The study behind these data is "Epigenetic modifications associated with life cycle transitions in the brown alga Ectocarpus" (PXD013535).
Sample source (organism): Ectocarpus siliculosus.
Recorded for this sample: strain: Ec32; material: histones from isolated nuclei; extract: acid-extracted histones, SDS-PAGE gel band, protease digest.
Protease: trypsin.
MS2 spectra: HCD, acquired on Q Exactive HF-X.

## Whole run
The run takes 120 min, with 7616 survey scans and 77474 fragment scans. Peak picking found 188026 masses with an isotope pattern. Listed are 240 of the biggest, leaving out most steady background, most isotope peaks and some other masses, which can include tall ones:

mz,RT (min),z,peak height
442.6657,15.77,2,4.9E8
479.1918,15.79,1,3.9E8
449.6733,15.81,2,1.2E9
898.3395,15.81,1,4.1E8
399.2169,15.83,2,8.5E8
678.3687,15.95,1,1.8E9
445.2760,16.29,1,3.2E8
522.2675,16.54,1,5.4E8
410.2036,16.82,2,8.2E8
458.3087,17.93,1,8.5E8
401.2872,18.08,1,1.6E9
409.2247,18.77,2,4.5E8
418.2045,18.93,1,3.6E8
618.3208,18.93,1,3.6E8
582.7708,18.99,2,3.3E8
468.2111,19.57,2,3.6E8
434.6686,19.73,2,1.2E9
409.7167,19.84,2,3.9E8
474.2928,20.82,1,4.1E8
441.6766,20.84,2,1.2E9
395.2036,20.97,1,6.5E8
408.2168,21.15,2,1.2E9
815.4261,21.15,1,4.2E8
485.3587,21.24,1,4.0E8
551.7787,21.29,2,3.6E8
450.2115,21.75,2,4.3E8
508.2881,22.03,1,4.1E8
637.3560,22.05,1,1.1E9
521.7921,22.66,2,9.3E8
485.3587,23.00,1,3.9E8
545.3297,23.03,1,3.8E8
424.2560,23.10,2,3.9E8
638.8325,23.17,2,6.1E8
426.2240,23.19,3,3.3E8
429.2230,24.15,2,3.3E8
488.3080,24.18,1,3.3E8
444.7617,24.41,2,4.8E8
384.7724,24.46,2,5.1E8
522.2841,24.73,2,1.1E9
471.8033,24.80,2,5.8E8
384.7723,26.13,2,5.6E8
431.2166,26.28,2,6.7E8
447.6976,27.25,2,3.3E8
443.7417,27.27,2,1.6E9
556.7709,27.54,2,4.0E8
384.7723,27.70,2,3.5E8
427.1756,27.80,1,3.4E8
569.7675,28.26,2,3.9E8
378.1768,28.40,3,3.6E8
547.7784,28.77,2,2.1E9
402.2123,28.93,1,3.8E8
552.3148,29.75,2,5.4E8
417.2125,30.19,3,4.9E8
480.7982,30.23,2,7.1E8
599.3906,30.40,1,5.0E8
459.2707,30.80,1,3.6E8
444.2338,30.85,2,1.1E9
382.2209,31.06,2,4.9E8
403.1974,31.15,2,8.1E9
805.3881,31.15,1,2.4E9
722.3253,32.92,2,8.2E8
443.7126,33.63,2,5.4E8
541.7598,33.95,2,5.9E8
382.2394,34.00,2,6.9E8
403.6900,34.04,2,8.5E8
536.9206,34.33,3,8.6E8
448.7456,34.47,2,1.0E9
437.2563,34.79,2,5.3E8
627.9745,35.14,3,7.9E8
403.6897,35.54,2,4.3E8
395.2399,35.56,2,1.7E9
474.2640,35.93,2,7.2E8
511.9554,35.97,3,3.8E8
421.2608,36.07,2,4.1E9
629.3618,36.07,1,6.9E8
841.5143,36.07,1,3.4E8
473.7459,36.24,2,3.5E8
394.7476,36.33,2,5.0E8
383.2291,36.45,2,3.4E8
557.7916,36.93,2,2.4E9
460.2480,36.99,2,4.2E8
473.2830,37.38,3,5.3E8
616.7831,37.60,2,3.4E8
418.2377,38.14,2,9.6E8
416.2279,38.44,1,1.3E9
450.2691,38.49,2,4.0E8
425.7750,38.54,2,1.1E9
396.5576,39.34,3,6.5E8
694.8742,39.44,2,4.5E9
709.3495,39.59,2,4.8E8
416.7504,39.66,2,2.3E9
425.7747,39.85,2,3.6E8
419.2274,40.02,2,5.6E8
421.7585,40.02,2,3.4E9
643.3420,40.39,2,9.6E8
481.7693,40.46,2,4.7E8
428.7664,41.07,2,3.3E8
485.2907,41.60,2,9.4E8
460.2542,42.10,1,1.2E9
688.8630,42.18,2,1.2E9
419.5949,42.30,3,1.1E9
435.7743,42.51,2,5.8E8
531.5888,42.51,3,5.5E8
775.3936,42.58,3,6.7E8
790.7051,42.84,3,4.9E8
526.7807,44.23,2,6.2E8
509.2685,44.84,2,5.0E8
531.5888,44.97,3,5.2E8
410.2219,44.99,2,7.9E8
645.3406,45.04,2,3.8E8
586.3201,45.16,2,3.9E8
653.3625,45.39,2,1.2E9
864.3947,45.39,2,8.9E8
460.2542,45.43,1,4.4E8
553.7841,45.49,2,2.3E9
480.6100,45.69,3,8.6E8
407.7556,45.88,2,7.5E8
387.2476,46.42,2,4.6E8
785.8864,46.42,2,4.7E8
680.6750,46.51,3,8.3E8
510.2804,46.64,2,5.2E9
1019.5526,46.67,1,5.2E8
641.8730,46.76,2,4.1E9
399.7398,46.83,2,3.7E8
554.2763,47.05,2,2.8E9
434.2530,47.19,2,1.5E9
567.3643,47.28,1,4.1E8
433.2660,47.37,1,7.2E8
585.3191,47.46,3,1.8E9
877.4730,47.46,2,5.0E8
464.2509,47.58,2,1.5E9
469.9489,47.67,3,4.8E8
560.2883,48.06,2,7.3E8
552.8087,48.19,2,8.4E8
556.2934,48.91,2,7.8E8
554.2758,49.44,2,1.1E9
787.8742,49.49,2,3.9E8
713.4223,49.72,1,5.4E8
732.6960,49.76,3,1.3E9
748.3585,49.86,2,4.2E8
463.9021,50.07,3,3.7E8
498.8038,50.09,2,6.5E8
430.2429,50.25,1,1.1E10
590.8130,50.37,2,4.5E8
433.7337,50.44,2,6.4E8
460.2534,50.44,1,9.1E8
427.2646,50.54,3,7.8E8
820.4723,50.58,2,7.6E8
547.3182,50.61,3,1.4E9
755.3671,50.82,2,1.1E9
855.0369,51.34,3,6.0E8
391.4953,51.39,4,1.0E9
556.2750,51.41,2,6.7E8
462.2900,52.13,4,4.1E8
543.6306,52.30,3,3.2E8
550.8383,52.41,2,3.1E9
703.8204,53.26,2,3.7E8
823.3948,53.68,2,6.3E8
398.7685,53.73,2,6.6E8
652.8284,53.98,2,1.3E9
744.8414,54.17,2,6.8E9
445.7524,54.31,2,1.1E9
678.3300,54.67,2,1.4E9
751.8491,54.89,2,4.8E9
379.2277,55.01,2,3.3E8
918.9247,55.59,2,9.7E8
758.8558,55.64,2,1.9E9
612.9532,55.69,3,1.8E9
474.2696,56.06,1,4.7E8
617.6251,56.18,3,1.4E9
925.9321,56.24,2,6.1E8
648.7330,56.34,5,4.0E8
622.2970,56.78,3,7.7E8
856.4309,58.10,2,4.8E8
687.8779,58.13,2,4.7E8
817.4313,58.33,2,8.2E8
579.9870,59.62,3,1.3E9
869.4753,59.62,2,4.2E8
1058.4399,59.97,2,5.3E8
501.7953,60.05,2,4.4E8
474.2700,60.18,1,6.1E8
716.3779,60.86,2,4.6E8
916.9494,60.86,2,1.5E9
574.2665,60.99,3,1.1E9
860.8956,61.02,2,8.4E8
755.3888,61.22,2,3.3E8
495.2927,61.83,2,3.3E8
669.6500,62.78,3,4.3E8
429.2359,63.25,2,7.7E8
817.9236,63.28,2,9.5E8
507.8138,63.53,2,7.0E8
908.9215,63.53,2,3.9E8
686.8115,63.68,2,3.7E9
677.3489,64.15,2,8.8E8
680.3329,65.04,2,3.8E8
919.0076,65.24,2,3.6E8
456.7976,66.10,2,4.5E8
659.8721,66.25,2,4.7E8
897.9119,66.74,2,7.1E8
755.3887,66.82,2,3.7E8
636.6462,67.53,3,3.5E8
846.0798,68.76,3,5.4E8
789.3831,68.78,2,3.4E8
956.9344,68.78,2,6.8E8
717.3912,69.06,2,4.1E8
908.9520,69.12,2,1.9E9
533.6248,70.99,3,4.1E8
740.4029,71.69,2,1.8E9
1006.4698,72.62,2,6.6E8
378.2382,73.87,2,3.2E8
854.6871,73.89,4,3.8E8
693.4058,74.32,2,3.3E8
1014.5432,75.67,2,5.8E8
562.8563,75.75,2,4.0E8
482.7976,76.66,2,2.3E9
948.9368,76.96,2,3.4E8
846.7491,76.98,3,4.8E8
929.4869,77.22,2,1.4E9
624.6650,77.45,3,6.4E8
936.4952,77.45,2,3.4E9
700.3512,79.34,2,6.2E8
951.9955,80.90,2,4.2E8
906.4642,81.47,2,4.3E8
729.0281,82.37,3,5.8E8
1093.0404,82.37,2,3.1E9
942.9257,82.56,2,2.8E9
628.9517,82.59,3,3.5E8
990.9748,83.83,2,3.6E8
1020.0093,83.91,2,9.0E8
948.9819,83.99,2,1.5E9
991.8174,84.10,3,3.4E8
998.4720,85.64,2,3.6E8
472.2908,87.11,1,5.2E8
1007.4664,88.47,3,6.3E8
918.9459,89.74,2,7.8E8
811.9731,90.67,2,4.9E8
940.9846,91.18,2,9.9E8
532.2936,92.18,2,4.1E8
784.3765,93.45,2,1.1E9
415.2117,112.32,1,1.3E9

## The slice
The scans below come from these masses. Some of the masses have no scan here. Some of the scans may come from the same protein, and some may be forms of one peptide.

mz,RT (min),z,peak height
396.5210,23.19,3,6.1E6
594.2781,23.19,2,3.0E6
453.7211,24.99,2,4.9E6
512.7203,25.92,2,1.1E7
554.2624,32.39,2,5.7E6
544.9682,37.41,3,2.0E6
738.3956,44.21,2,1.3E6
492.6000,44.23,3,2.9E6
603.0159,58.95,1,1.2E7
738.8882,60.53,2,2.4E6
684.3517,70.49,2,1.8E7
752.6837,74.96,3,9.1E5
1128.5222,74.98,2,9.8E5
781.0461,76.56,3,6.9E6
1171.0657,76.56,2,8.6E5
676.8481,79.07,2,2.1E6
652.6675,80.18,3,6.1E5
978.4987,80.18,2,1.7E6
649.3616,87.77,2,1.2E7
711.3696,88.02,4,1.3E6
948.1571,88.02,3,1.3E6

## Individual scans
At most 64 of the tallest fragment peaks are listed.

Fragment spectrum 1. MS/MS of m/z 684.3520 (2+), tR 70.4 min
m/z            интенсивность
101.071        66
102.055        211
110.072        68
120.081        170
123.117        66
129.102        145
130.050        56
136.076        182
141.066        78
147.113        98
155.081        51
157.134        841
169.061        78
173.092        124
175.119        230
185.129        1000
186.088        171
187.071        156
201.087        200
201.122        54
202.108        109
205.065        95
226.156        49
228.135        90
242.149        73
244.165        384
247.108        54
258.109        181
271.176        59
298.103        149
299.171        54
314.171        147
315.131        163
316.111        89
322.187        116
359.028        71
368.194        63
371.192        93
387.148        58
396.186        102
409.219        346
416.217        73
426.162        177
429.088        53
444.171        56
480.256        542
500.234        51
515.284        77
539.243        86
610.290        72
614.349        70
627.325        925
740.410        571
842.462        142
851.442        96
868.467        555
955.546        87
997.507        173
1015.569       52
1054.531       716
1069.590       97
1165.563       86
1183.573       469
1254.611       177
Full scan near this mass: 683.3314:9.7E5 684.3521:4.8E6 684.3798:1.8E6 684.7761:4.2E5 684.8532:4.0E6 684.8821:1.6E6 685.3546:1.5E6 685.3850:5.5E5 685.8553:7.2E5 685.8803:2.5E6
Candidate: LAEGEQLFASFR (0.99)
Protein: CSN8/PSMD8/EIF3K domain-containing protein (Esi_0074_0060, D8LSK6)
Peak annotations: 101.071 -> Q immonium; 102.055 -> E immonium; 120.081 -> F immonium; 157.134 -> a2; 169.061 -> internal-EG-H2O; 173.092 -> internal-AE-CO; 175.119 -> y1; 185.129 -> b2; 187.071 -> internal-EG; 201.087 -> internal-AE; 242.149 -> internal-QL; 258.109 -> internal-EQ; 298.103 -> internal-EGE-H2O; 314.171 -> b3; 315.131 -> internal-GEQ; 316.111 -> internal-EGE; 322.187 -> y2; 371.192 -> b4; 387.148 -> internal-AEGE; 409.219 -> y3; 444.171 -> internal-EGEQ; 480.256 -> y4; 500.234 -> b5; 627.325 -> y5; 740.410 -> y6; 851.442 -> y7-NH3; 868.467 -> y7; 997.507 -> y8; 1054.531 -> y9; 1165.563 -> y10-H2O; 1183.573 -> y10; 1254.611 -> y11
Another precursor seems to contribute: GGALNLDIVVGDPK, charge 2, m/z 684.38; its peaks: 147.113 -> y1; 186.088 -> b3; 244.165 -> y2; 299.171 -> b4; 416.217 -> y4; 515.284 -> y5; 614.349 -> y6; 842.462 -> y8; 955.546 -> y9; 1069.590 -> y10

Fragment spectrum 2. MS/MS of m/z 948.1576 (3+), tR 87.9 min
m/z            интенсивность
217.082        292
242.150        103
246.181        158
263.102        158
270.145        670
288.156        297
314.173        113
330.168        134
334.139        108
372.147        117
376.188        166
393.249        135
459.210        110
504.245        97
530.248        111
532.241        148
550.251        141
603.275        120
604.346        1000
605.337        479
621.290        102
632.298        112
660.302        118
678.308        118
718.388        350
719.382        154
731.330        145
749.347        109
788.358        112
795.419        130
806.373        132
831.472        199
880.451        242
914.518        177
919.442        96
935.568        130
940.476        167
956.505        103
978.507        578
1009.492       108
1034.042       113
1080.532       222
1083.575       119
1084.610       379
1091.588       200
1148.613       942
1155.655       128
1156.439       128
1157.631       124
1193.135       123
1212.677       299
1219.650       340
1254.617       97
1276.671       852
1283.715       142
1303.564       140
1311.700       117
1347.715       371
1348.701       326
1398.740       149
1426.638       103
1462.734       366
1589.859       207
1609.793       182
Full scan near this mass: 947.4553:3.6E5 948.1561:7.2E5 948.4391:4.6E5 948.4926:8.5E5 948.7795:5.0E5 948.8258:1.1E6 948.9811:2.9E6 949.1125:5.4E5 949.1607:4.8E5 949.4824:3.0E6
Candidate: SELEAFVADKYPEWELTADKIIFK (0.90)
Protein: CSN8/PSMD8/EIF3K domain-containing protein (Esi_0074_0060, D8LSK6)
Peak annotations: 217.082 -> b2; 330.168 -> b3; 459.210 -> b4; 530.248 -> b5; 795.419 -> y13 2+; 935.568 -> y8; 1034.042 -> y17 2+; 1083.575 -> y18 2+; 1148.613 -> y19-NH3 2+; 1348.701 -> b23 2+; 1589.859 -> y13
Another precursor seems to contribute: SSIFDAGAGIM(ox)LNPNFVK, charge 2, m/z 948.98; its peaks: 246.181 -> y2; 288.156 -> b3; 393.249 -> y3; 550.251 -> b5; 604.346 -> y5; 621.290 -> b6; 678.308 -> b7; 718.388 -> y6; 749.347 -> b8; 806.373 -> b9; 831.472 -> y7; 978.507 -> y8; 1091.588 -> y9; 1219.650 -> y11; 1276.671 -> y12; 1347.715 -> y13; 1462.734 -> y14

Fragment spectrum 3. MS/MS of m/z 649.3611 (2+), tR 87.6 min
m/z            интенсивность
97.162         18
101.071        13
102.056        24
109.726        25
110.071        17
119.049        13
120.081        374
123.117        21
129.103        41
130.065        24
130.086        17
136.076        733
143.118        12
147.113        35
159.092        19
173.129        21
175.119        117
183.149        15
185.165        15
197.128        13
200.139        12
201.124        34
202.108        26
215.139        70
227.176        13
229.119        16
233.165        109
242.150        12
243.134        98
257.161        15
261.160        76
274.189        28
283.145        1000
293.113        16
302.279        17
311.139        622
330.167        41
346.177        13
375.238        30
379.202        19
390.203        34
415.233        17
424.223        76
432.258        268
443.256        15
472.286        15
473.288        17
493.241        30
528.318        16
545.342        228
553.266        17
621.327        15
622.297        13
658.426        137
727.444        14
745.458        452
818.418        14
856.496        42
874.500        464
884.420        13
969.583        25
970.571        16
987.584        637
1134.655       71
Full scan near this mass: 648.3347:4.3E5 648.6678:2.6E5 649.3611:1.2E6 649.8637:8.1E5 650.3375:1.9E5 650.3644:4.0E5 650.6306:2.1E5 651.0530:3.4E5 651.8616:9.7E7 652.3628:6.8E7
Candidate: YFLESLLGTVR (0.99)
Protein: CSN8/PSMD8/EIF3K domain-containing protein (Esi_0074_0060, D8LSK6)
Peak annotations: 102.056 -> E immonium; 120.081 -> F immonium; 136.076 -> Y immonium; 173.129 -> internal-SL-CO; 175.119 -> y1; 201.124 -> internal-SL; 215.139 -> internal-LE-CO; 227.176 -> internal-LL; 233.165 -> internal-FL-CO; 243.134 -> internal-LE; 257.161 -> y2-NH3; 261.160 -> internal-FL; 274.189 -> y2; 283.145 -> a2; 311.139 -> b2; 330.167 -> internal-LES; 375.238 -> y3; 390.203 -> internal-FLE; 415.233 -> y4-NH3; 424.223 -> b3; 432.258 -> y4; 528.318 -> y5-NH3; 545.342 -> y5; 553.266 -> b4; 658.426 -> y6; 727.444 -> y7-H2O; 745.458 -> y7; 856.496 -> y8-H2O; 874.500 -> y8; 969.583 -> y9-H2O; 987.584 -> y9; 1134.655 -> y10

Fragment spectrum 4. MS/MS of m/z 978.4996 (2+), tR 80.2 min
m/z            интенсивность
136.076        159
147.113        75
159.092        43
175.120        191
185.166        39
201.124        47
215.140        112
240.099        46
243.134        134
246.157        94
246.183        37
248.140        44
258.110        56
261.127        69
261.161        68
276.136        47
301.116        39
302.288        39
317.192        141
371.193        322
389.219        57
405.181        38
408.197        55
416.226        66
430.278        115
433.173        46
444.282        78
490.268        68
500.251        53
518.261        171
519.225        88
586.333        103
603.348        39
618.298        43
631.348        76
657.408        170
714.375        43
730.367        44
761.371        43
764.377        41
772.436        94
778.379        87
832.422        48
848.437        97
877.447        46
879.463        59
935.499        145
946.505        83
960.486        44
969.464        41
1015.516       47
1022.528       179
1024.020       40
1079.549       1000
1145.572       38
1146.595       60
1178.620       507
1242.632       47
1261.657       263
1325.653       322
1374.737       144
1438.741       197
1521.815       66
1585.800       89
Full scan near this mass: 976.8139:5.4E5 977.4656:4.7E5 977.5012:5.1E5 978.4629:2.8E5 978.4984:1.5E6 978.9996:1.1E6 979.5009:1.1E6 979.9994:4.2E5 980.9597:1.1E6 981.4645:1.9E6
Candidate: LEQFLM(ox)VGSYDQVLAAR (0.99)
Protein: CSN8/PSMD8/EIF3K domain-containing protein (Esi_0074_0060, D8LSK6)
Peak annotations: 136.076 -> Y immonium; 175.120 -> y1; 215.140 -> a2; 240.099 -> internal-EQ-H2O; 243.134 -> b2; 246.157 -> y2; 248.140 -> internal-QF-CO; 258.110 -> internal-EQ; 261.127 -> internal-LM(ox); 261.161 -> internal-FL; 276.136 -> internal-QF; 317.192 -> y3; 371.193 -> b3; 389.219 -> internal-QFL; 405.181 -> internal-EQF; 408.197 -> internal-FLM(ox); 430.278 -> y4; 490.268 -> a4; 500.251 -> b4-H2O; 518.261 -> b4; 603.348 -> a5; 631.348 -> b5; 657.408 -> y6; 772.436 -> y7; 778.379 -> b6; 848.437 -> y15-H2O 2+; 877.447 -> b7; 935.499 -> y8; 946.505 -> precursor-CH4SO 2+; 1022.528 -> y9; 1079.549 -> y10; 1178.620 -> y11; 1261.657 -> y12-CH4SO; 1325.653 -> y12; 1374.737 -> y13-CH4SO; 1438.741 -> y13; 1521.815 -> y14-CH4SO; 1585.800 -> y14

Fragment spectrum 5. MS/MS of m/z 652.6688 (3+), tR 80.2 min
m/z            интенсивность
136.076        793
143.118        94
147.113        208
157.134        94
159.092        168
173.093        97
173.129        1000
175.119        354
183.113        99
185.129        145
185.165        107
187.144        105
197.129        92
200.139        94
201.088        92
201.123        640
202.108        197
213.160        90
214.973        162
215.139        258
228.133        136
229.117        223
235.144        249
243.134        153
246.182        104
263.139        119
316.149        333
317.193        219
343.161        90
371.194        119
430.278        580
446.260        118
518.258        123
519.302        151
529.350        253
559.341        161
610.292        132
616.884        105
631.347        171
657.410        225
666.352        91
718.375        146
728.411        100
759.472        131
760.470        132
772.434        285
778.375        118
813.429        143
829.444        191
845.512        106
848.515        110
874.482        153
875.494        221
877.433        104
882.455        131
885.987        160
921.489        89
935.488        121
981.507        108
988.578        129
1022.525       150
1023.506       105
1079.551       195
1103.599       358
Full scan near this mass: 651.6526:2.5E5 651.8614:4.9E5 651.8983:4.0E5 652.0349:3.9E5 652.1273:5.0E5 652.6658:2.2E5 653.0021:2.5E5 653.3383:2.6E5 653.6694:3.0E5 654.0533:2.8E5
The same neutral mass as scan 4, at another charge and at about the same time. Shared peaks include scan 4's y1, y3, y4, y6, y7, y8, y9 and y10.
Candidate: LEQFLM(ox)VGSYDQVLAAR (0.99)
Protein: CSN8/PSMD8/EIF3K domain-containing protein (Esi_0074_0060, D8LSK6)
Peak annotations: 136.076 -> Y immonium; 175.119 -> y1; 215.139 -> a2; 243.134 -> b2; 317.193 -> y3; 343.161 -> internal-DQV; 371.194 -> b3; 430.278 -> y4; 518.258 -> b4; 529.350 -> y5; 631.347 -> b5; 657.410 -> y6; 772.434 -> y7; 778.375 -> b6; 935.488 -> y8; 1022.525 -> y9; 1079.551 -> y10

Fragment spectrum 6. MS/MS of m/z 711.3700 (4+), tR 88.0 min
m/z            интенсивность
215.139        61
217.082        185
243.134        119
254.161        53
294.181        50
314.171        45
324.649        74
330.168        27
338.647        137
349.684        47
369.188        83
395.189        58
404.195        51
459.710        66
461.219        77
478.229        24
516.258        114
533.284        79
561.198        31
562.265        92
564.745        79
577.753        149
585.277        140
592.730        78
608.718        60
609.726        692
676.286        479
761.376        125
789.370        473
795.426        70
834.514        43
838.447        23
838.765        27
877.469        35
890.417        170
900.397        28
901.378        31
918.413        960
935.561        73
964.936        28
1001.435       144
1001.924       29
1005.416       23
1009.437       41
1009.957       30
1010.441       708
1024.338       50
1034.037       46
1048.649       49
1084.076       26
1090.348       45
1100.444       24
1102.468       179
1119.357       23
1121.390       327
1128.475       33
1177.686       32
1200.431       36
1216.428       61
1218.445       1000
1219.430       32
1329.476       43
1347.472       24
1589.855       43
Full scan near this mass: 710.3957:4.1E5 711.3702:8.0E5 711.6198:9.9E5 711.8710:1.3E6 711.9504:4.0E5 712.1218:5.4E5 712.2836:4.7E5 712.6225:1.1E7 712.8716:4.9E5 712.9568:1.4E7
The same neutral mass as scan 2, in a different charge state and at about the same time. Shared peaks include scan 2's b2, b3, y8, y13, y13 2+ and y17 2+.
Candidate: SELEAFVADKYPEWELTADKIIFK (0.90)
Protein: CSN8/PSMD8/EIF3K domain-containing protein (Esi_0074_0060, D8LSK6)
Peak annotations: 217.082 -> b2; 294.181 -> y2; 330.168 -> b3; 795.426 -> y13 2+; 834.514 -> y7; 838.447 -> y21 3+; 935.561 -> y8; 1034.037 -> y17 2+; 1048.649 -> y9; 1177.686 -> y10; 1589.855 -> y13

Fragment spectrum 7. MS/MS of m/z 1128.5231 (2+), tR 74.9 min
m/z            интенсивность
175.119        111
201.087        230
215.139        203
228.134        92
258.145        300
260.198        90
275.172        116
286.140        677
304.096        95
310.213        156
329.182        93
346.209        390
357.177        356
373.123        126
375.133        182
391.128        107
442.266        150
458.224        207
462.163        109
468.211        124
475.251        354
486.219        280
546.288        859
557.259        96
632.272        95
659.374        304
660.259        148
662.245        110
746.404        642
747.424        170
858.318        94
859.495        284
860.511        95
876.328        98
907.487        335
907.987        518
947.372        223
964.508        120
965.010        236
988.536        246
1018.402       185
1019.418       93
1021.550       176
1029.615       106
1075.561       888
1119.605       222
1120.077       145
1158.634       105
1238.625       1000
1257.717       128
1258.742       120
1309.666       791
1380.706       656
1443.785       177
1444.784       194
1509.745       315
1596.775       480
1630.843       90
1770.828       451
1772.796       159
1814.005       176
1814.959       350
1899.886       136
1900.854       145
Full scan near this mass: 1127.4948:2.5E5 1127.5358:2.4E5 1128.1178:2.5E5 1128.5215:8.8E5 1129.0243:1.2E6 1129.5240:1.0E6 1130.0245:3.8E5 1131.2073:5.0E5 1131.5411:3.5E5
Candidate: DGIAEC(pam)SEAAYSELSIAEAQK (0.90)
Protein: CSN8/PSMD8/EIF3K domain-containing protein (Esi_0074_0060, D8LSK6)
Peak annotations: 201.087 -> internal-AE; 258.145 -> a3; 275.172 -> y2; 286.140 -> b3; 304.096 -> internal-EC(pam); 329.182 -> y3-NH3; 346.209 -> y3; 357.177 -> b4; 375.133 -> internal-AEC(pam); 391.128 -> internal-EC(pam)S; 458.224 -> y4-NH3; 462.163 -> internal-AEC(pam)S; 468.211 -> b5-H2O; 475.251 -> y4; 486.219 -> b5; 546.288 -> y5; 632.272 -> a6; 659.374 -> y6; 660.259 -> b6; 746.404 -> y7; 858.318 -> b8-H2O; 859.495 -> y8; 876.328 -> b8; 947.372 -> b9; 988.536 -> y9; 1018.402 -> b10; 1075.561 -> y10; 1238.625 -> y11; 1309.666 -> y12; 1380.706 -> y13; 1509.745 -> y14; 1596.775 -> y15; 1770.828 -> y16; 1899.886 -> y17

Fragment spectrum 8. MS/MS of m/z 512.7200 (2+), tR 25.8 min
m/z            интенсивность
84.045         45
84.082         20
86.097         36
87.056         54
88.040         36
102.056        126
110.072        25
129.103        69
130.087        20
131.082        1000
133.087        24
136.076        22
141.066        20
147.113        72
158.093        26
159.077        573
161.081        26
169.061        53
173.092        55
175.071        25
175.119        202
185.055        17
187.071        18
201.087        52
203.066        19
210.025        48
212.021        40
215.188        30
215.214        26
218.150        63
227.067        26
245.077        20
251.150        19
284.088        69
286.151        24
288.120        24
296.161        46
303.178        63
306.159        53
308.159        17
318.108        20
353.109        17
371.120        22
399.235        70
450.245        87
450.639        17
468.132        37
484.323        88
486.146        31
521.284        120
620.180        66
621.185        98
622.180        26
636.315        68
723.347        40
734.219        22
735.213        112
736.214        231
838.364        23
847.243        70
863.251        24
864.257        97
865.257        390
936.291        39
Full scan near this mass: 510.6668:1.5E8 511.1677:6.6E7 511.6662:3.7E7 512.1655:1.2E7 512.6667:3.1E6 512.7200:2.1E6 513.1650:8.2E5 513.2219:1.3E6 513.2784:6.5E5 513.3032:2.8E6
Candidate: EGDSDAFQR (0.99)
Protein: CSN8/PSMD8/EIF3K domain-containing protein (Esi_0074_0060, D8LSK6)
Peak annotations: 84.045 -> E-H2O immonium; 88.040 -> D immonium; 102.056 -> a1; 158.093 -> y1-NH3; 159.077 -> a2; 169.061 -> b2-H2O; 175.119 -> y1; 187.071 -> b2; 284.088 -> b3-H2O; 286.151 -> y2-NH3; 303.178 -> y2; 371.120 -> b4-H2O; 450.245 -> y3; 486.146 -> b5-H2O; 521.284 -> y4; 636.315 -> y5; 723.347 -> y6; 838.364 -> y7

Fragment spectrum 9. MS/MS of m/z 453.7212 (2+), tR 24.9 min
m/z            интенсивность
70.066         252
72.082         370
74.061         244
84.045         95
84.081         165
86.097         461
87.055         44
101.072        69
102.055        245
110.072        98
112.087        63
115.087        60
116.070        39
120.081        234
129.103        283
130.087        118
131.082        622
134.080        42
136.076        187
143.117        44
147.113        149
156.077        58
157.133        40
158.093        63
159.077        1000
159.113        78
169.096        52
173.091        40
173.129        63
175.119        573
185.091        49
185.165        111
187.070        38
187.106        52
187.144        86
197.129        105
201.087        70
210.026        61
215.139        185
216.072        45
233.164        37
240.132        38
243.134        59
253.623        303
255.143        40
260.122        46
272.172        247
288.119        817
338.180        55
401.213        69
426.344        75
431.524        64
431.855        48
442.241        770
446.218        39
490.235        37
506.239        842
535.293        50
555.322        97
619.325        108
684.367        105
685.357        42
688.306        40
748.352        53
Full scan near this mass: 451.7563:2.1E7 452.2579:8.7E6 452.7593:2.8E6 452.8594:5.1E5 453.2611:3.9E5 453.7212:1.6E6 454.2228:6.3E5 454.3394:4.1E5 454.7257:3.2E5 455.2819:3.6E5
Candidate: SAEIPSM(ox)R (0.90)
Protein: CSN8/PSMD8/EIF3K domain-containing protein (Esi_0074_0060, D8LSK6)
Peak annotations: 70.066 -> P immonium; 84.045 -> E-H2O immonium; 86.097 -> L/I immonium; 102.055 -> E immonium; 112.087 -> R-NH3 immonium; 131.082 -> a2; 158.093 -> y1-NH3; 159.077 -> b2; 173.091 -> internal-AE-CO; 175.119 -> y1; 185.091 -> internal-PS; 201.087 -> internal-AE; 215.139 -> internal-EI-CO; 243.134 -> internal-EI; 253.623 -> y4 2+; 260.122 -> a3; 288.119 -> b3; 442.241 -> y4-CH4SO; 506.239 -> y4; 555.322 -> y5-CH4SO; 619.325 -> y5; 684.367 -> y6-CH4SO

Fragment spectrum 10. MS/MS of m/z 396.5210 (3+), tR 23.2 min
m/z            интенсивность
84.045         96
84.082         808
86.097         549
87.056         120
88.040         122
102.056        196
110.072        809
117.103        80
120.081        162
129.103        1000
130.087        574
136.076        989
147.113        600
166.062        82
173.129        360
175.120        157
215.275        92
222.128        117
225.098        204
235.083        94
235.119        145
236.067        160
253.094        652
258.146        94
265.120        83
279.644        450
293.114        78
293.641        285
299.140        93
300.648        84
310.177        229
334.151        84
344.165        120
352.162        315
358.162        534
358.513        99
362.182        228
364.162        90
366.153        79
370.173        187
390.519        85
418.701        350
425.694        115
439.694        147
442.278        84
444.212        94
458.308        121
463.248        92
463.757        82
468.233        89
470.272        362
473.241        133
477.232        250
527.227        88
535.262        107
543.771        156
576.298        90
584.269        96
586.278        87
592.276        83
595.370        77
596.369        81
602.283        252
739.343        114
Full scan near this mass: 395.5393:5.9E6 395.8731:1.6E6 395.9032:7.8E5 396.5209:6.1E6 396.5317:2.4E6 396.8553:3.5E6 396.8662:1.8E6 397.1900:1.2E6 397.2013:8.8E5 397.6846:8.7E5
Candidate: DHVPHEYYK (0.99)
Protein: CSN8/PSMD8/EIF3K domain-containing protein (Esi_0074_0060, D8LSK6)
Peak annotations: 84.045 -> E-H2O immonium; 84.082 -> K-NH3 immonium; 88.040 -> a1; 102.056 -> E immonium; 110.072 -> H immonium; 129.103 -> y1-H2O; 130.087 -> y1-NH3; 136.076 -> Y immonium; 147.113 -> y1; 225.098 -> a2; 235.083 -> b2-H2O; 235.119 -> internal-PH; 253.094 -> b2; 265.120 -> internal-EY-CO; 293.114 -> internal-EY; 293.641 -> b5 2+; 310.177 -> y2; 334.151 -> b3-H2O; 352.162 -> b3; 358.162 -> b6 2+; 364.162 -> internal-PHE; 370.173 -> y5 2+; 390.519 -> precursor-H2O 3+; 418.701 -> y6 2+; 439.694 -> b7 2+; 468.233 -> y7 2+; 473.241 -> y3; 527.227 -> internal-PHEY; 584.269 -> y4-H2O; 586.278 -> b5; 602.283 -> y4; 739.343 -> y5

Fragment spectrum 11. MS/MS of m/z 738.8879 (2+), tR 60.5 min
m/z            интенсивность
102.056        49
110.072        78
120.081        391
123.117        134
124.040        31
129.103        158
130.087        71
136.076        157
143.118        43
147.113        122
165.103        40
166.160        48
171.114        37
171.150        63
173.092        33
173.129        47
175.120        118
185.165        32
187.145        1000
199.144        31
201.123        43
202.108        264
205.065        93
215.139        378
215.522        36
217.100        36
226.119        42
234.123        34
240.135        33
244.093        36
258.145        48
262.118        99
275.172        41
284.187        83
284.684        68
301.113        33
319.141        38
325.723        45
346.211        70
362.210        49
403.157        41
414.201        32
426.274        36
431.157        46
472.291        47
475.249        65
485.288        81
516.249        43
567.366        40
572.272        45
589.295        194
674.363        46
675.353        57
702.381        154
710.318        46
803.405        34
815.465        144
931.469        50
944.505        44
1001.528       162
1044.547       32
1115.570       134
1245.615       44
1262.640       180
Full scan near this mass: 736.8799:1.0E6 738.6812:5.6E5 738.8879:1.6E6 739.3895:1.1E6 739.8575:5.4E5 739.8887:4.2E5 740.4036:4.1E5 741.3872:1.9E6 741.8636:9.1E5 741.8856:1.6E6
Candidate: TIFNGELINEAQK (0.99)
Protein: Uncharacterized protein (Esi_0777_0001, D7G6N2)
Peak annotations: 102.056 -> E immonium; 120.081 -> F immonium; 129.103 -> y1-H2O; 130.087 -> y1-NH3; 147.113 -> y1; 187.145 -> a2; 215.139 -> b2; 234.123 -> internal-FN-CO; 244.093 -> internal-NE; 258.145 -> y2-NH3; 262.118 -> internal-FN; 275.172 -> y2; 301.113 -> internal-NGE; 319.141 -> internal-FNG; 346.211 -> y3; 362.210 -> b3; 414.201 -> internal-NGEL; 475.249 -> y4; 516.249 -> b5-NH3; 572.272 -> y5-NH3; 589.295 -> y5; 702.381 -> y6; 815.465 -> y7; 944.505 -> y8; 1001.528 -> y9; 1115.570 -> y10; 1245.615 -> y11-NH3; 1262.640 -> y11

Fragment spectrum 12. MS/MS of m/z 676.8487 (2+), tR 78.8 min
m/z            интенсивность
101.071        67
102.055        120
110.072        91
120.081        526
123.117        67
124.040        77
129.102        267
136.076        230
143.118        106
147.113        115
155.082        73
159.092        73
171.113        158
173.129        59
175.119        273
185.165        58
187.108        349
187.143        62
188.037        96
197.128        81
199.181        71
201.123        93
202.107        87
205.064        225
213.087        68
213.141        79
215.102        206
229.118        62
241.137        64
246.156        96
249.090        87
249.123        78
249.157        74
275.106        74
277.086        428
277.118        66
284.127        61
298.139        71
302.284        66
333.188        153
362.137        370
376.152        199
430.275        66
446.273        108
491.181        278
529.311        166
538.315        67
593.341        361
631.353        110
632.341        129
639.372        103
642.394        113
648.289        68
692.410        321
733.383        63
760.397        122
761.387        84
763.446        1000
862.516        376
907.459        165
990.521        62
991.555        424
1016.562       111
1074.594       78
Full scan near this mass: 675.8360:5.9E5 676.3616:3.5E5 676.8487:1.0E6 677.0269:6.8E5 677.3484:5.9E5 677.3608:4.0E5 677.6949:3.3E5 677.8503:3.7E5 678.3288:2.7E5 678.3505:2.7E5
Candidate: DVM(ox)EVAVFLSAR (0.99)
Protein: CSN8/PSMD8/EIF3K domain-containing protein (Esi_0074_0060, D8LSK6)
Peak annotations: 102.055 -> E immonium; 120.081 -> F immonium; 143.118 -> internal-VA-CO; 171.113 -> internal-VA; 173.129 -> internal-LS-CO; 175.119 -> y1; 187.108 -> a2; 201.123 -> internal-LS; 215.102 -> b2; 229.118 -> internal-EV; 246.156 -> y2; 249.090 -> internal-M(ox)E-CO; 277.086 -> internal-M(ox)E; 298.139 -> b3-CH4SO; 333.188 -> y3; 362.137 -> b3; 376.152 -> internal-VM(ox)E; 446.273 -> y4; 491.181 -> b4; 593.341 -> y5; 692.410 -> y6; 763.446 -> y7; 862.516 -> y8; 991.555 -> y9; 1074.594 -> y10-CH4SO

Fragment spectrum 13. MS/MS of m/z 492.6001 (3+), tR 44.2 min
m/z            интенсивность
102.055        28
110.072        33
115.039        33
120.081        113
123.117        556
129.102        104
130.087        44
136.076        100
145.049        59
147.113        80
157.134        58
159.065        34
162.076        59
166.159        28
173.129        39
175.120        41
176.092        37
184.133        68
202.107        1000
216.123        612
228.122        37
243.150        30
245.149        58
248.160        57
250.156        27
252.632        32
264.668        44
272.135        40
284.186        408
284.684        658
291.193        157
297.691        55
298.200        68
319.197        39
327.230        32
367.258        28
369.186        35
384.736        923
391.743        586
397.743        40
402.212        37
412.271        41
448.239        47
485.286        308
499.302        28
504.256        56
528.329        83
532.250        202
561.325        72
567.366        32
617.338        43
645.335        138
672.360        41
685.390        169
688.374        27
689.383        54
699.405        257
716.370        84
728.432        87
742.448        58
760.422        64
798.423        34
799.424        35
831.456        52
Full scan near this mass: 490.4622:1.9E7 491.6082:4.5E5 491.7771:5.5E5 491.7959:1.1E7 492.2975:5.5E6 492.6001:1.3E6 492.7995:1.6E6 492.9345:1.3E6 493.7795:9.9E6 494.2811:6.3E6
Candidate: RDPYLAAQLEATK (0.90)
Protein: Uncharacterized protein (Esi_0777_0001, D7G6N2)
Peak annotations: 102.055 -> E immonium; 129.102 -> y1-H2O; 130.087 -> y1-NH3; 136.076 -> Y immonium; 147.113 -> y1; 176.092 -> b3-H2O 2+; 248.160 -> y2; 272.135 -> b2; 319.197 -> y3; 369.186 -> b3; 448.239 -> y4; 504.256 -> a4; 532.250 -> b4; 561.325 -> y5; 617.338 -> a5; 645.335 -> b5; 672.360 -> y6-NH3; 688.374 -> a6; 689.383 -> y6; 716.370 -> b6; 760.422 -> y7; 831.456 -> y8

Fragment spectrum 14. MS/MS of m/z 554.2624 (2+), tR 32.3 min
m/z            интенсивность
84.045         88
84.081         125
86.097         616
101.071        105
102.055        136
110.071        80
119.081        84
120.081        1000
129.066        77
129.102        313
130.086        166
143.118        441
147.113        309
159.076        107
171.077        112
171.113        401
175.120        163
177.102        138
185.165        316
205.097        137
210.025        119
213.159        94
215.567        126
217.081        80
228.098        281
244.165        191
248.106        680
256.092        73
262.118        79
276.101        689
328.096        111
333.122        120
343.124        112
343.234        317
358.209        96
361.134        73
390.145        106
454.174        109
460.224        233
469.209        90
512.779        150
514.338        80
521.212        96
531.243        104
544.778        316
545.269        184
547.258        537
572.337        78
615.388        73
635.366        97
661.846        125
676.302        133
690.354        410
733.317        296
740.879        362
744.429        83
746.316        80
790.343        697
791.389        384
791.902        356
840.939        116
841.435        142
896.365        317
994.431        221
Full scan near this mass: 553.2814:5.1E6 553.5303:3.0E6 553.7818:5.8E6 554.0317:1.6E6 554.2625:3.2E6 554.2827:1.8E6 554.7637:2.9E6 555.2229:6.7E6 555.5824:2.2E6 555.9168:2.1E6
Candidate: LGFGGESGGGGGR (0.99)
Protein: Uncharacterized protein (Esi_0777_0001, D7G6N2)
Peak annotations: 84.045 -> E-H2O immonium; 86.097 -> L/I immonium; 102.055 -> E immonium; 120.081 -> F immonium; 143.118 -> a2; 171.113 -> b2; 175.120 -> y1; 262.118 -> internal-GFG; 460.224 -> y6; 469.209 -> y11 2+; 547.258 -> y7; 676.302 -> y8; 733.317 -> y9; 790.343 -> y10; 994.431 -> y12

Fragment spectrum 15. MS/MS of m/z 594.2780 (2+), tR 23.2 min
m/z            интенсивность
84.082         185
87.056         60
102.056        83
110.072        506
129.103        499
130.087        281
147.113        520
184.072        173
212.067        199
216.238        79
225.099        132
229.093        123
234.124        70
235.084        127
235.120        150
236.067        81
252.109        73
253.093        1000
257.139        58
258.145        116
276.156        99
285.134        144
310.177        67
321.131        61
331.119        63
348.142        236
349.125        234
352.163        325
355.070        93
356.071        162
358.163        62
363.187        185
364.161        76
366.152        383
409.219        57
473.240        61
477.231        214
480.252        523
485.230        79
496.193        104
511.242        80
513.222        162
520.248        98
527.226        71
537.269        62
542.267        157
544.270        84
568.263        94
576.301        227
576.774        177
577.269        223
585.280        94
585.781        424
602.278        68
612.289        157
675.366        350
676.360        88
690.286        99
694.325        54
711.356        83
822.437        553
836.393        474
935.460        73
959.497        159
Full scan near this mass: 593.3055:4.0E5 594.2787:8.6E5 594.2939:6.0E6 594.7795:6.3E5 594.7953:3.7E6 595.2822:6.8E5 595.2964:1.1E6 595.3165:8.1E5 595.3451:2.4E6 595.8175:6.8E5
The same neutral mass as scan 10, at another charge and at about the same time. Shared peaks include scan 10's b2, b3, b6 2+, y1, y2, y3 and y4.
Candidate: DHVPHEYYK (0.99)
Protein: CSN8/PSMD8/EIF3K domain-containing protein (Esi_0074_0060, D8LSK6)
Peak annotations: 84.082 -> K-NH3 immonium; 102.056 -> E immonium; 110.072 -> H immonium; 129.103 -> y1-H2O; 130.087 -> y1-NH3; 147.113 -> y1; 225.099 -> a2; 235.084 -> b2-H2O; 253.093 -> b2; 310.177 -> y2; 352.163 -> b3; 358.163 -> b6 2+; 364.161 -> internal-PHE; 473.240 -> y3; 527.226 -> internal-PHEY; 568.263 -> b5-H2O; 585.280 -> precursor-H2O 2+; 602.278 -> y4; 690.286 -> internal-PHEYY; 836.393 -> y6; 935.460 -> y7
Another precursor seems to contribute: NNHFVVNSEK, charge 2, m/z 594.29; its peaks: 229.093 -> b2; 276.156 -> y2; 363.187 -> y3; 366.152 -> b3; 477.231 -> y4; 513.222 -> b4; 576.301 -> y5; 612.289 -> b5; 675.366 -> y6; 711.356 -> b6; 822.437 -> y7; 959.497 -> y8

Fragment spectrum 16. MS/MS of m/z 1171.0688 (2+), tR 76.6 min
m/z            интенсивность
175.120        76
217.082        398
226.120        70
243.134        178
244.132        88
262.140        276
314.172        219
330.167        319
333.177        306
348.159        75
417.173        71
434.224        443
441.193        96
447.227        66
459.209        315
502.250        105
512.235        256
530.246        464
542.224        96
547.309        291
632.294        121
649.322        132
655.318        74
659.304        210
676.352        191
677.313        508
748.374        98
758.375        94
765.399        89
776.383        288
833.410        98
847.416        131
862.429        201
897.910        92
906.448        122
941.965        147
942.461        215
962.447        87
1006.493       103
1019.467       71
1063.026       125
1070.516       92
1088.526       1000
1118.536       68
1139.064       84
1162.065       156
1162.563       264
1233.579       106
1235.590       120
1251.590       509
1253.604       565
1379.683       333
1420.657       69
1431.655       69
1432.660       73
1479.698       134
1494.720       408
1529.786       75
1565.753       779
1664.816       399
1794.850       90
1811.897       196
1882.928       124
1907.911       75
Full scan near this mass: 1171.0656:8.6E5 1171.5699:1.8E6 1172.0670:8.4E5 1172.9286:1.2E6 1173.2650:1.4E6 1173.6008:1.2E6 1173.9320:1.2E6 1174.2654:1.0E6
Compared with scan 6, the neutral mass is about 501.33 Da lighter. The peaks in common include scan 6's b2 and b3. Moved by the same mass: scan 6's y7 to 333.177 (y3 here), y8 to 434.224 (y4 here), y9 to 547.309 (y5 here), y10 to 676.352 (y6 here), y13 to 1088.526 (y9 here).
Candidate: SELEAFVADKYPEWELTADK (0.99)
Protein: CSN8/PSMD8/EIF3K domain-containing protein (Esi_0074_0060, D8LSK6)
Peak annotations: 217.082 -> b2; 243.134 -> internal-EL; 244.132 -> y2-H2O; 262.140 -> y2; 314.172 -> internal-LEA; 330.167 -> b3; 333.177 -> y3; 434.224 -> y4; 441.193 -> b4-H2O; 447.227 -> internal-EAFV; 459.209 -> b4; 502.250 -> a5; 512.235 -> b5-H2O; 530.246 -> b5; 542.224 -> internal-PEWE; 547.309 -> y5; 649.322 -> a6; 659.304 -> b6-H2O; 676.352 -> y6; 677.313 -> b6; 758.375 -> b7-H2O; 776.383 -> b7; 847.416 -> b8; 862.429 -> y7; 897.910 -> b15 2+; 906.448 -> y15 2+; 941.965 -> y16 2+; 942.461 -> y16 2+ isotope; 962.447 -> b9; 1006.493 -> y17 2+; 1063.026 -> y18 2+; 1070.516 -> y9-H2O; 1088.526 -> y9; 1118.536 -> y19-H2O 2+; 1162.065 -> precursor-H2O 2+; 1162.563 -> precursor-NH3 2+; 1233.579 -> y10-H2O; 1235.590 -> b11-H2O; 1251.590 -> y10; 1253.604 -> b11; 1379.683 -> y11; 1479.698 -> b13; 1494.720 -> y12; 1565.753 -> y13; 1664.816 -> y14; 1811.897 -> y15; 1882.928 -> y16; 1907.911 -> b16

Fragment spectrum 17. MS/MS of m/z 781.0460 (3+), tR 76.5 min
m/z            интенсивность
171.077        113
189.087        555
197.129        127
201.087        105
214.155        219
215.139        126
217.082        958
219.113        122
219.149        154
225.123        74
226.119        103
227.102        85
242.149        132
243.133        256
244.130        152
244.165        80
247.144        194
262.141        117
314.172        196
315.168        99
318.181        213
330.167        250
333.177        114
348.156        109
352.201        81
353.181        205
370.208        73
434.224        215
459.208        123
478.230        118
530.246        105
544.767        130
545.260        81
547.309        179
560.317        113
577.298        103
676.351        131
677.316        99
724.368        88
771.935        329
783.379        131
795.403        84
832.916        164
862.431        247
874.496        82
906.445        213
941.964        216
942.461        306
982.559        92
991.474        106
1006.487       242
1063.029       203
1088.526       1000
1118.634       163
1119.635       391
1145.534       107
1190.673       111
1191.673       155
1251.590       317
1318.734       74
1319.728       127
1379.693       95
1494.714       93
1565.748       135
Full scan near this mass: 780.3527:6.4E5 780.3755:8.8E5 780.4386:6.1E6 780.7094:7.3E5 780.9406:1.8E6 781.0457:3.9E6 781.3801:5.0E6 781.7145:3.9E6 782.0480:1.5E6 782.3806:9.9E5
Same neutral mass as scan 16, at another charge and at about the same time. Shared peaks include scan 16's y10, y11, y12, y13, y15 2+, y16 2+, y17 2+ and y18 2+.
Candidate: SELEAFVADKYPEWELTADK (0.99)
Protein: CSN8/PSMD8/EIF3K domain-containing protein (Esi_0074_0060, D8LSK6)
Peak annotations: 189.087 -> a2; 197.129 -> internal-LT-H2O; 201.087 -> internal-EA; 215.139 -> internal-LT; 217.082 -> b2; 219.113 -> internal-AF; 219.149 -> internal-FV-CO; 225.123 -> internal-EL-H2O; 227.102 -> internal-PE; 243.133 -> internal-EL; 244.130 -> y2-H2O; 247.144 -> internal-FV; 262.141 -> y2; 314.172 -> internal-LEA; 315.168 -> y3-H2O; 318.181 -> internal-AFV; 330.167 -> b3; 333.177 -> y3; 348.156 -> internal-EAF; 434.224 -> y4; 459.208 -> b4; 478.230 -> internal-ADKY; 530.246 -> b5; 544.767 -> y9 2+; 547.309 -> y5; 676.351 -> y6; 677.316 -> b6; 783.379 -> y13 2+; 832.916 -> y14 2+; 862.431 -> y7; 906.445 -> y15 2+; 941.964 -> y16 2+; 942.461 -> y16 2+ isotope; 991.474 -> y8; 1006.487 -> y17 2+; 1063.029 -> y18 2+; 1088.526 -> y9; 1251.590 -> y10; 1379.693 -> y11; 1494.714 -> y12; 1565.748 -> y13

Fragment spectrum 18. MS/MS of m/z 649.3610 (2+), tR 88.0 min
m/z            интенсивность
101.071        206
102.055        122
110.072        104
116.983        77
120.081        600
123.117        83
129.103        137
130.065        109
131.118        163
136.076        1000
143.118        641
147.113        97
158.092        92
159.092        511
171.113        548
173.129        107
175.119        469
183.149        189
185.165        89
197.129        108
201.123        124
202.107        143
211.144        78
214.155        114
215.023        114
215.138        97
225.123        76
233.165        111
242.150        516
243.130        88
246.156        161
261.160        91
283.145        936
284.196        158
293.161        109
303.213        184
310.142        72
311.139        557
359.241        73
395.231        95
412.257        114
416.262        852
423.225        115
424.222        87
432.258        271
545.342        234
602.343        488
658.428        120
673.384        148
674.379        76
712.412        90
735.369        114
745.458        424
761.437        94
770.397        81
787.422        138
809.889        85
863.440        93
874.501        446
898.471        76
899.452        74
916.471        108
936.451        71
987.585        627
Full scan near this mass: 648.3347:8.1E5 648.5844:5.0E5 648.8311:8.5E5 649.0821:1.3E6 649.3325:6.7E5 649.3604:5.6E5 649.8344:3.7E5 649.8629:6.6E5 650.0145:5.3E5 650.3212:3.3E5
Same precursor as scan 3 and at about the same time. The peaks in common include that scan's b3, y1, y4, y5, y6, y7, y8 and y9.
Candidate: YFLESLLGTVR (0.99)
Protein: CSN8/PSMD8/EIF3K domain-containing protein (Esi_0074_0060, D8LSK6)
Peak annotations: 102.055 -> E immonium; 120.081 -> F immonium; 136.076 -> Y immonium; 143.118 -> internal-LG-CO; 158.092 -> y1-NH3; 171.113 -> internal-LG; 173.129 -> internal-SL-CO; 175.119 -> y1; 201.123 -> internal-SL; 233.165 -> internal-FL-CO; 261.160 -> internal-FL; 283.145 -> a2; 284.196 -> internal-LLG; 311.139 -> b2; 424.222 -> b3; 432.258 -> y4; 545.342 -> y5; 658.428 -> y6; 735.369 -> b6-H2O; 745.458 -> y7; 874.501 -> y8; 987.585 -> y9

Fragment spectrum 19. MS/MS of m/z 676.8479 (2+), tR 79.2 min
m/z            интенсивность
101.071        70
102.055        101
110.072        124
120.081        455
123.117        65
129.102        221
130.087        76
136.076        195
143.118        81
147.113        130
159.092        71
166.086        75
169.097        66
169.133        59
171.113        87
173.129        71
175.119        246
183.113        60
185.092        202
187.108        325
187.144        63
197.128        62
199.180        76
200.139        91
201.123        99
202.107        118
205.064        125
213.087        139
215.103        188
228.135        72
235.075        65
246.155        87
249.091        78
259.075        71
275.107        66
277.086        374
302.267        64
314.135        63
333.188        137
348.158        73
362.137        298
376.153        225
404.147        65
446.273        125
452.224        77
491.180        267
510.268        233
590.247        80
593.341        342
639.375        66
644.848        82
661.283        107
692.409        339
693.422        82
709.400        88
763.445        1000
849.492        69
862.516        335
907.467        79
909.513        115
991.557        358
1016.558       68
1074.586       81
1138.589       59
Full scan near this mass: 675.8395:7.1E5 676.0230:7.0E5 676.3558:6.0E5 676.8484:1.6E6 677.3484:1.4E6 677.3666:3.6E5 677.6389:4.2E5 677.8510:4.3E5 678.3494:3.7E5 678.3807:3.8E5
Same precursor as scan 12 and at about the same time. Recurring here: that scan's y2, y3, y4, y5, y6, y7, y8 and y9.
Candidate: DVM(ox)EVAVFLSAR (0.99)
Protein: CSN8/PSMD8/EIF3K domain-containing protein (Esi_0074_0060, D8LSK6)
Peak annotations: 102.055 -> E immonium; 120.081 -> F immonium; 143.118 -> internal-VA-CO; 171.113 -> internal-VA; 173.129 -> internal-LS-CO; 175.119 -> y1; 183.113 -> internal-LS-H2O; 187.108 -> a2; 201.123 -> internal-LS; 215.103 -> b2; 246.155 -> y2; 249.091 -> internal-M(ox)E-CO; 259.075 -> internal-M(ox)E-H2O; 277.086 -> internal-M(ox)E; 333.188 -> y3; 362.137 -> b3; 376.153 -> internal-VM(ox)E; 446.273 -> y4; 491.180 -> b4; 590.247 -> b5; 593.341 -> y5; 644.848 -> precursor-CH4SO 2+; 661.283 -> b6; 692.409 -> y6; 763.445 -> y7; 862.516 -> y8; 991.557 -> y9; 1138.589 -> y10

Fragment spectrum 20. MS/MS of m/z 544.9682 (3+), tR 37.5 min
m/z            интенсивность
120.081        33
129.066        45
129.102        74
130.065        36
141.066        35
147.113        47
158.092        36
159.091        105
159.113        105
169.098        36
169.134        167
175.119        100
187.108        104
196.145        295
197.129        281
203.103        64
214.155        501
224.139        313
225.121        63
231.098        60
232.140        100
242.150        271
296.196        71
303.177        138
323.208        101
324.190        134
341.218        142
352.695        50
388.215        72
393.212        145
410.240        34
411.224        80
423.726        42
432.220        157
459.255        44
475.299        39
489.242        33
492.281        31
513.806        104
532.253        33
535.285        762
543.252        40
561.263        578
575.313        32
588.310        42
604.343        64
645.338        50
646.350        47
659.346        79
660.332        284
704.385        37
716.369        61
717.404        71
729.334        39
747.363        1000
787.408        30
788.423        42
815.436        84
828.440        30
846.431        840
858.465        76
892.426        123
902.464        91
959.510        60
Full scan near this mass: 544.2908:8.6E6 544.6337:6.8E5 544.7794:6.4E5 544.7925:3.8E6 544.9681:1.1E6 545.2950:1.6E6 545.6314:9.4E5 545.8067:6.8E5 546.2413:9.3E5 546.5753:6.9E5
Candidate: RDPYLAAQLEATKR picked at isotope +1 (0.80)
Protein: Uncharacterized protein (Esi_0777_0001, D7G6N2), if the peptide is right
Peak annotations: 158.092 -> y1-NH3; 175.119 -> y1; 475.299 -> y4; 532.253 -> b4; 604.343 -> y5; 645.338 -> b5; 716.369 -> b6; 787.408 -> b7

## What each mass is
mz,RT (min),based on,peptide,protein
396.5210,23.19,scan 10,DHVPHEYYK,CSN8/PSMD8/EIF3K domain-containing protein (D8LSK6)
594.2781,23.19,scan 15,DHVPHEYYK,CSN8/PSMD8/EIF3K domain-containing protein (D8LSK6)
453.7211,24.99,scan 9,SAEIPSM(ox)R,CSN8/PSMD8/EIF3K domain-containing protein (D8LSK6)
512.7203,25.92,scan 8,EGDSDAFQR,CSN8/PSMD8/EIF3K domain-containing protein (D8LSK6)
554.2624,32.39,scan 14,LGFGGESGGGGGR,Uncharacterized protein (D7G6N2)
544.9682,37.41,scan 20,RDPYLAAQLEATKR picked at isotope +1 (uncertain),"Uncharacterized protein (D7G6N2), if the peptide is right"
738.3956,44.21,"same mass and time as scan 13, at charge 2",RDPYLAAQLEATK,Uncharacterized protein (D7G6N2)
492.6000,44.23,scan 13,RDPYLAAQLEATK,Uncharacterized protein (D7G6N2)
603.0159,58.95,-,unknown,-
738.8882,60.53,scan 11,TIFNGELINEAQK,Uncharacterized protein (D7G6N2)
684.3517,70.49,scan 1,LAEGEQLFASFR,CSN8/PSMD8/EIF3K domain-containing protein (D8LSK6)
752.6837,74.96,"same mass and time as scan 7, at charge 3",DGIAEC(pam)SEAAYSELSIAEAQK,CSN8/PSMD8/EIF3K domain-containing protein (D8LSK6)
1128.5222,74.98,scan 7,DGIAEC(pam)SEAAYSELSIAEAQK,CSN8/PSMD8/EIF3K domain-containing protein (D8LSK6)
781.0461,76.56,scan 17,SELEAFVADKYPEWELTADK,CSN8/PSMD8/EIF3K domain-containing protein (D8LSK6)
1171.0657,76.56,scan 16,SELEAFVADKYPEWELTADK,CSN8/PSMD8/EIF3K domain-containing protein (D8LSK6)
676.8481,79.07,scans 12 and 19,DVM(ox)EVAVFLSAR,CSN8/PSMD8/EIF3K domain-containing protein (D8LSK6)
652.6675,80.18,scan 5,LEQFLM(ox)VGSYDQVLAAR,CSN8/PSMD8/EIF3K domain-containing protein (D8LSK6)
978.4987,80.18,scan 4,LEQFLM(ox)VGSYDQVLAAR,CSN8/PSMD8/EIF3K domain-containing protein (D8LSK6)
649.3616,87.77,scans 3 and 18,YFLESLLGTVR,CSN8/PSMD8/EIF3K domain-containing protein (D8LSK6)
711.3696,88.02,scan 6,SELEAFVADKYPEWELTADKIIFK,CSN8/PSMD8/EIF3K domain-containing protein (D8LSK6)
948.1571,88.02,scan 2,SELEAFVADKYPEWELTADKIIFK,CSN8/PSMD8/EIF3K domain-containing protein (D8LSK6)

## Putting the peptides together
- Scans 1, 2, 3, 4, 5, 6, 7, 8, 9, 10, 12, 15, 16, 17, 18 and 19: 10 peptides of CSN8/PSMD8/EIF3K domain-containing protein (Esi_0074_0060, D8LSK6). These scans cover residues 4-15, 62-82, 147-204, 212-235 and 243-250 of its 266 residues.
- Scans 11, 13 and 14: 3 peptides of Uncharacterized protein (Esi_0777_0001, D7G6N2). These scans cover residues 7-19, 59-71 and 89-101 of its 337 residues. Scan 20 may belong here too.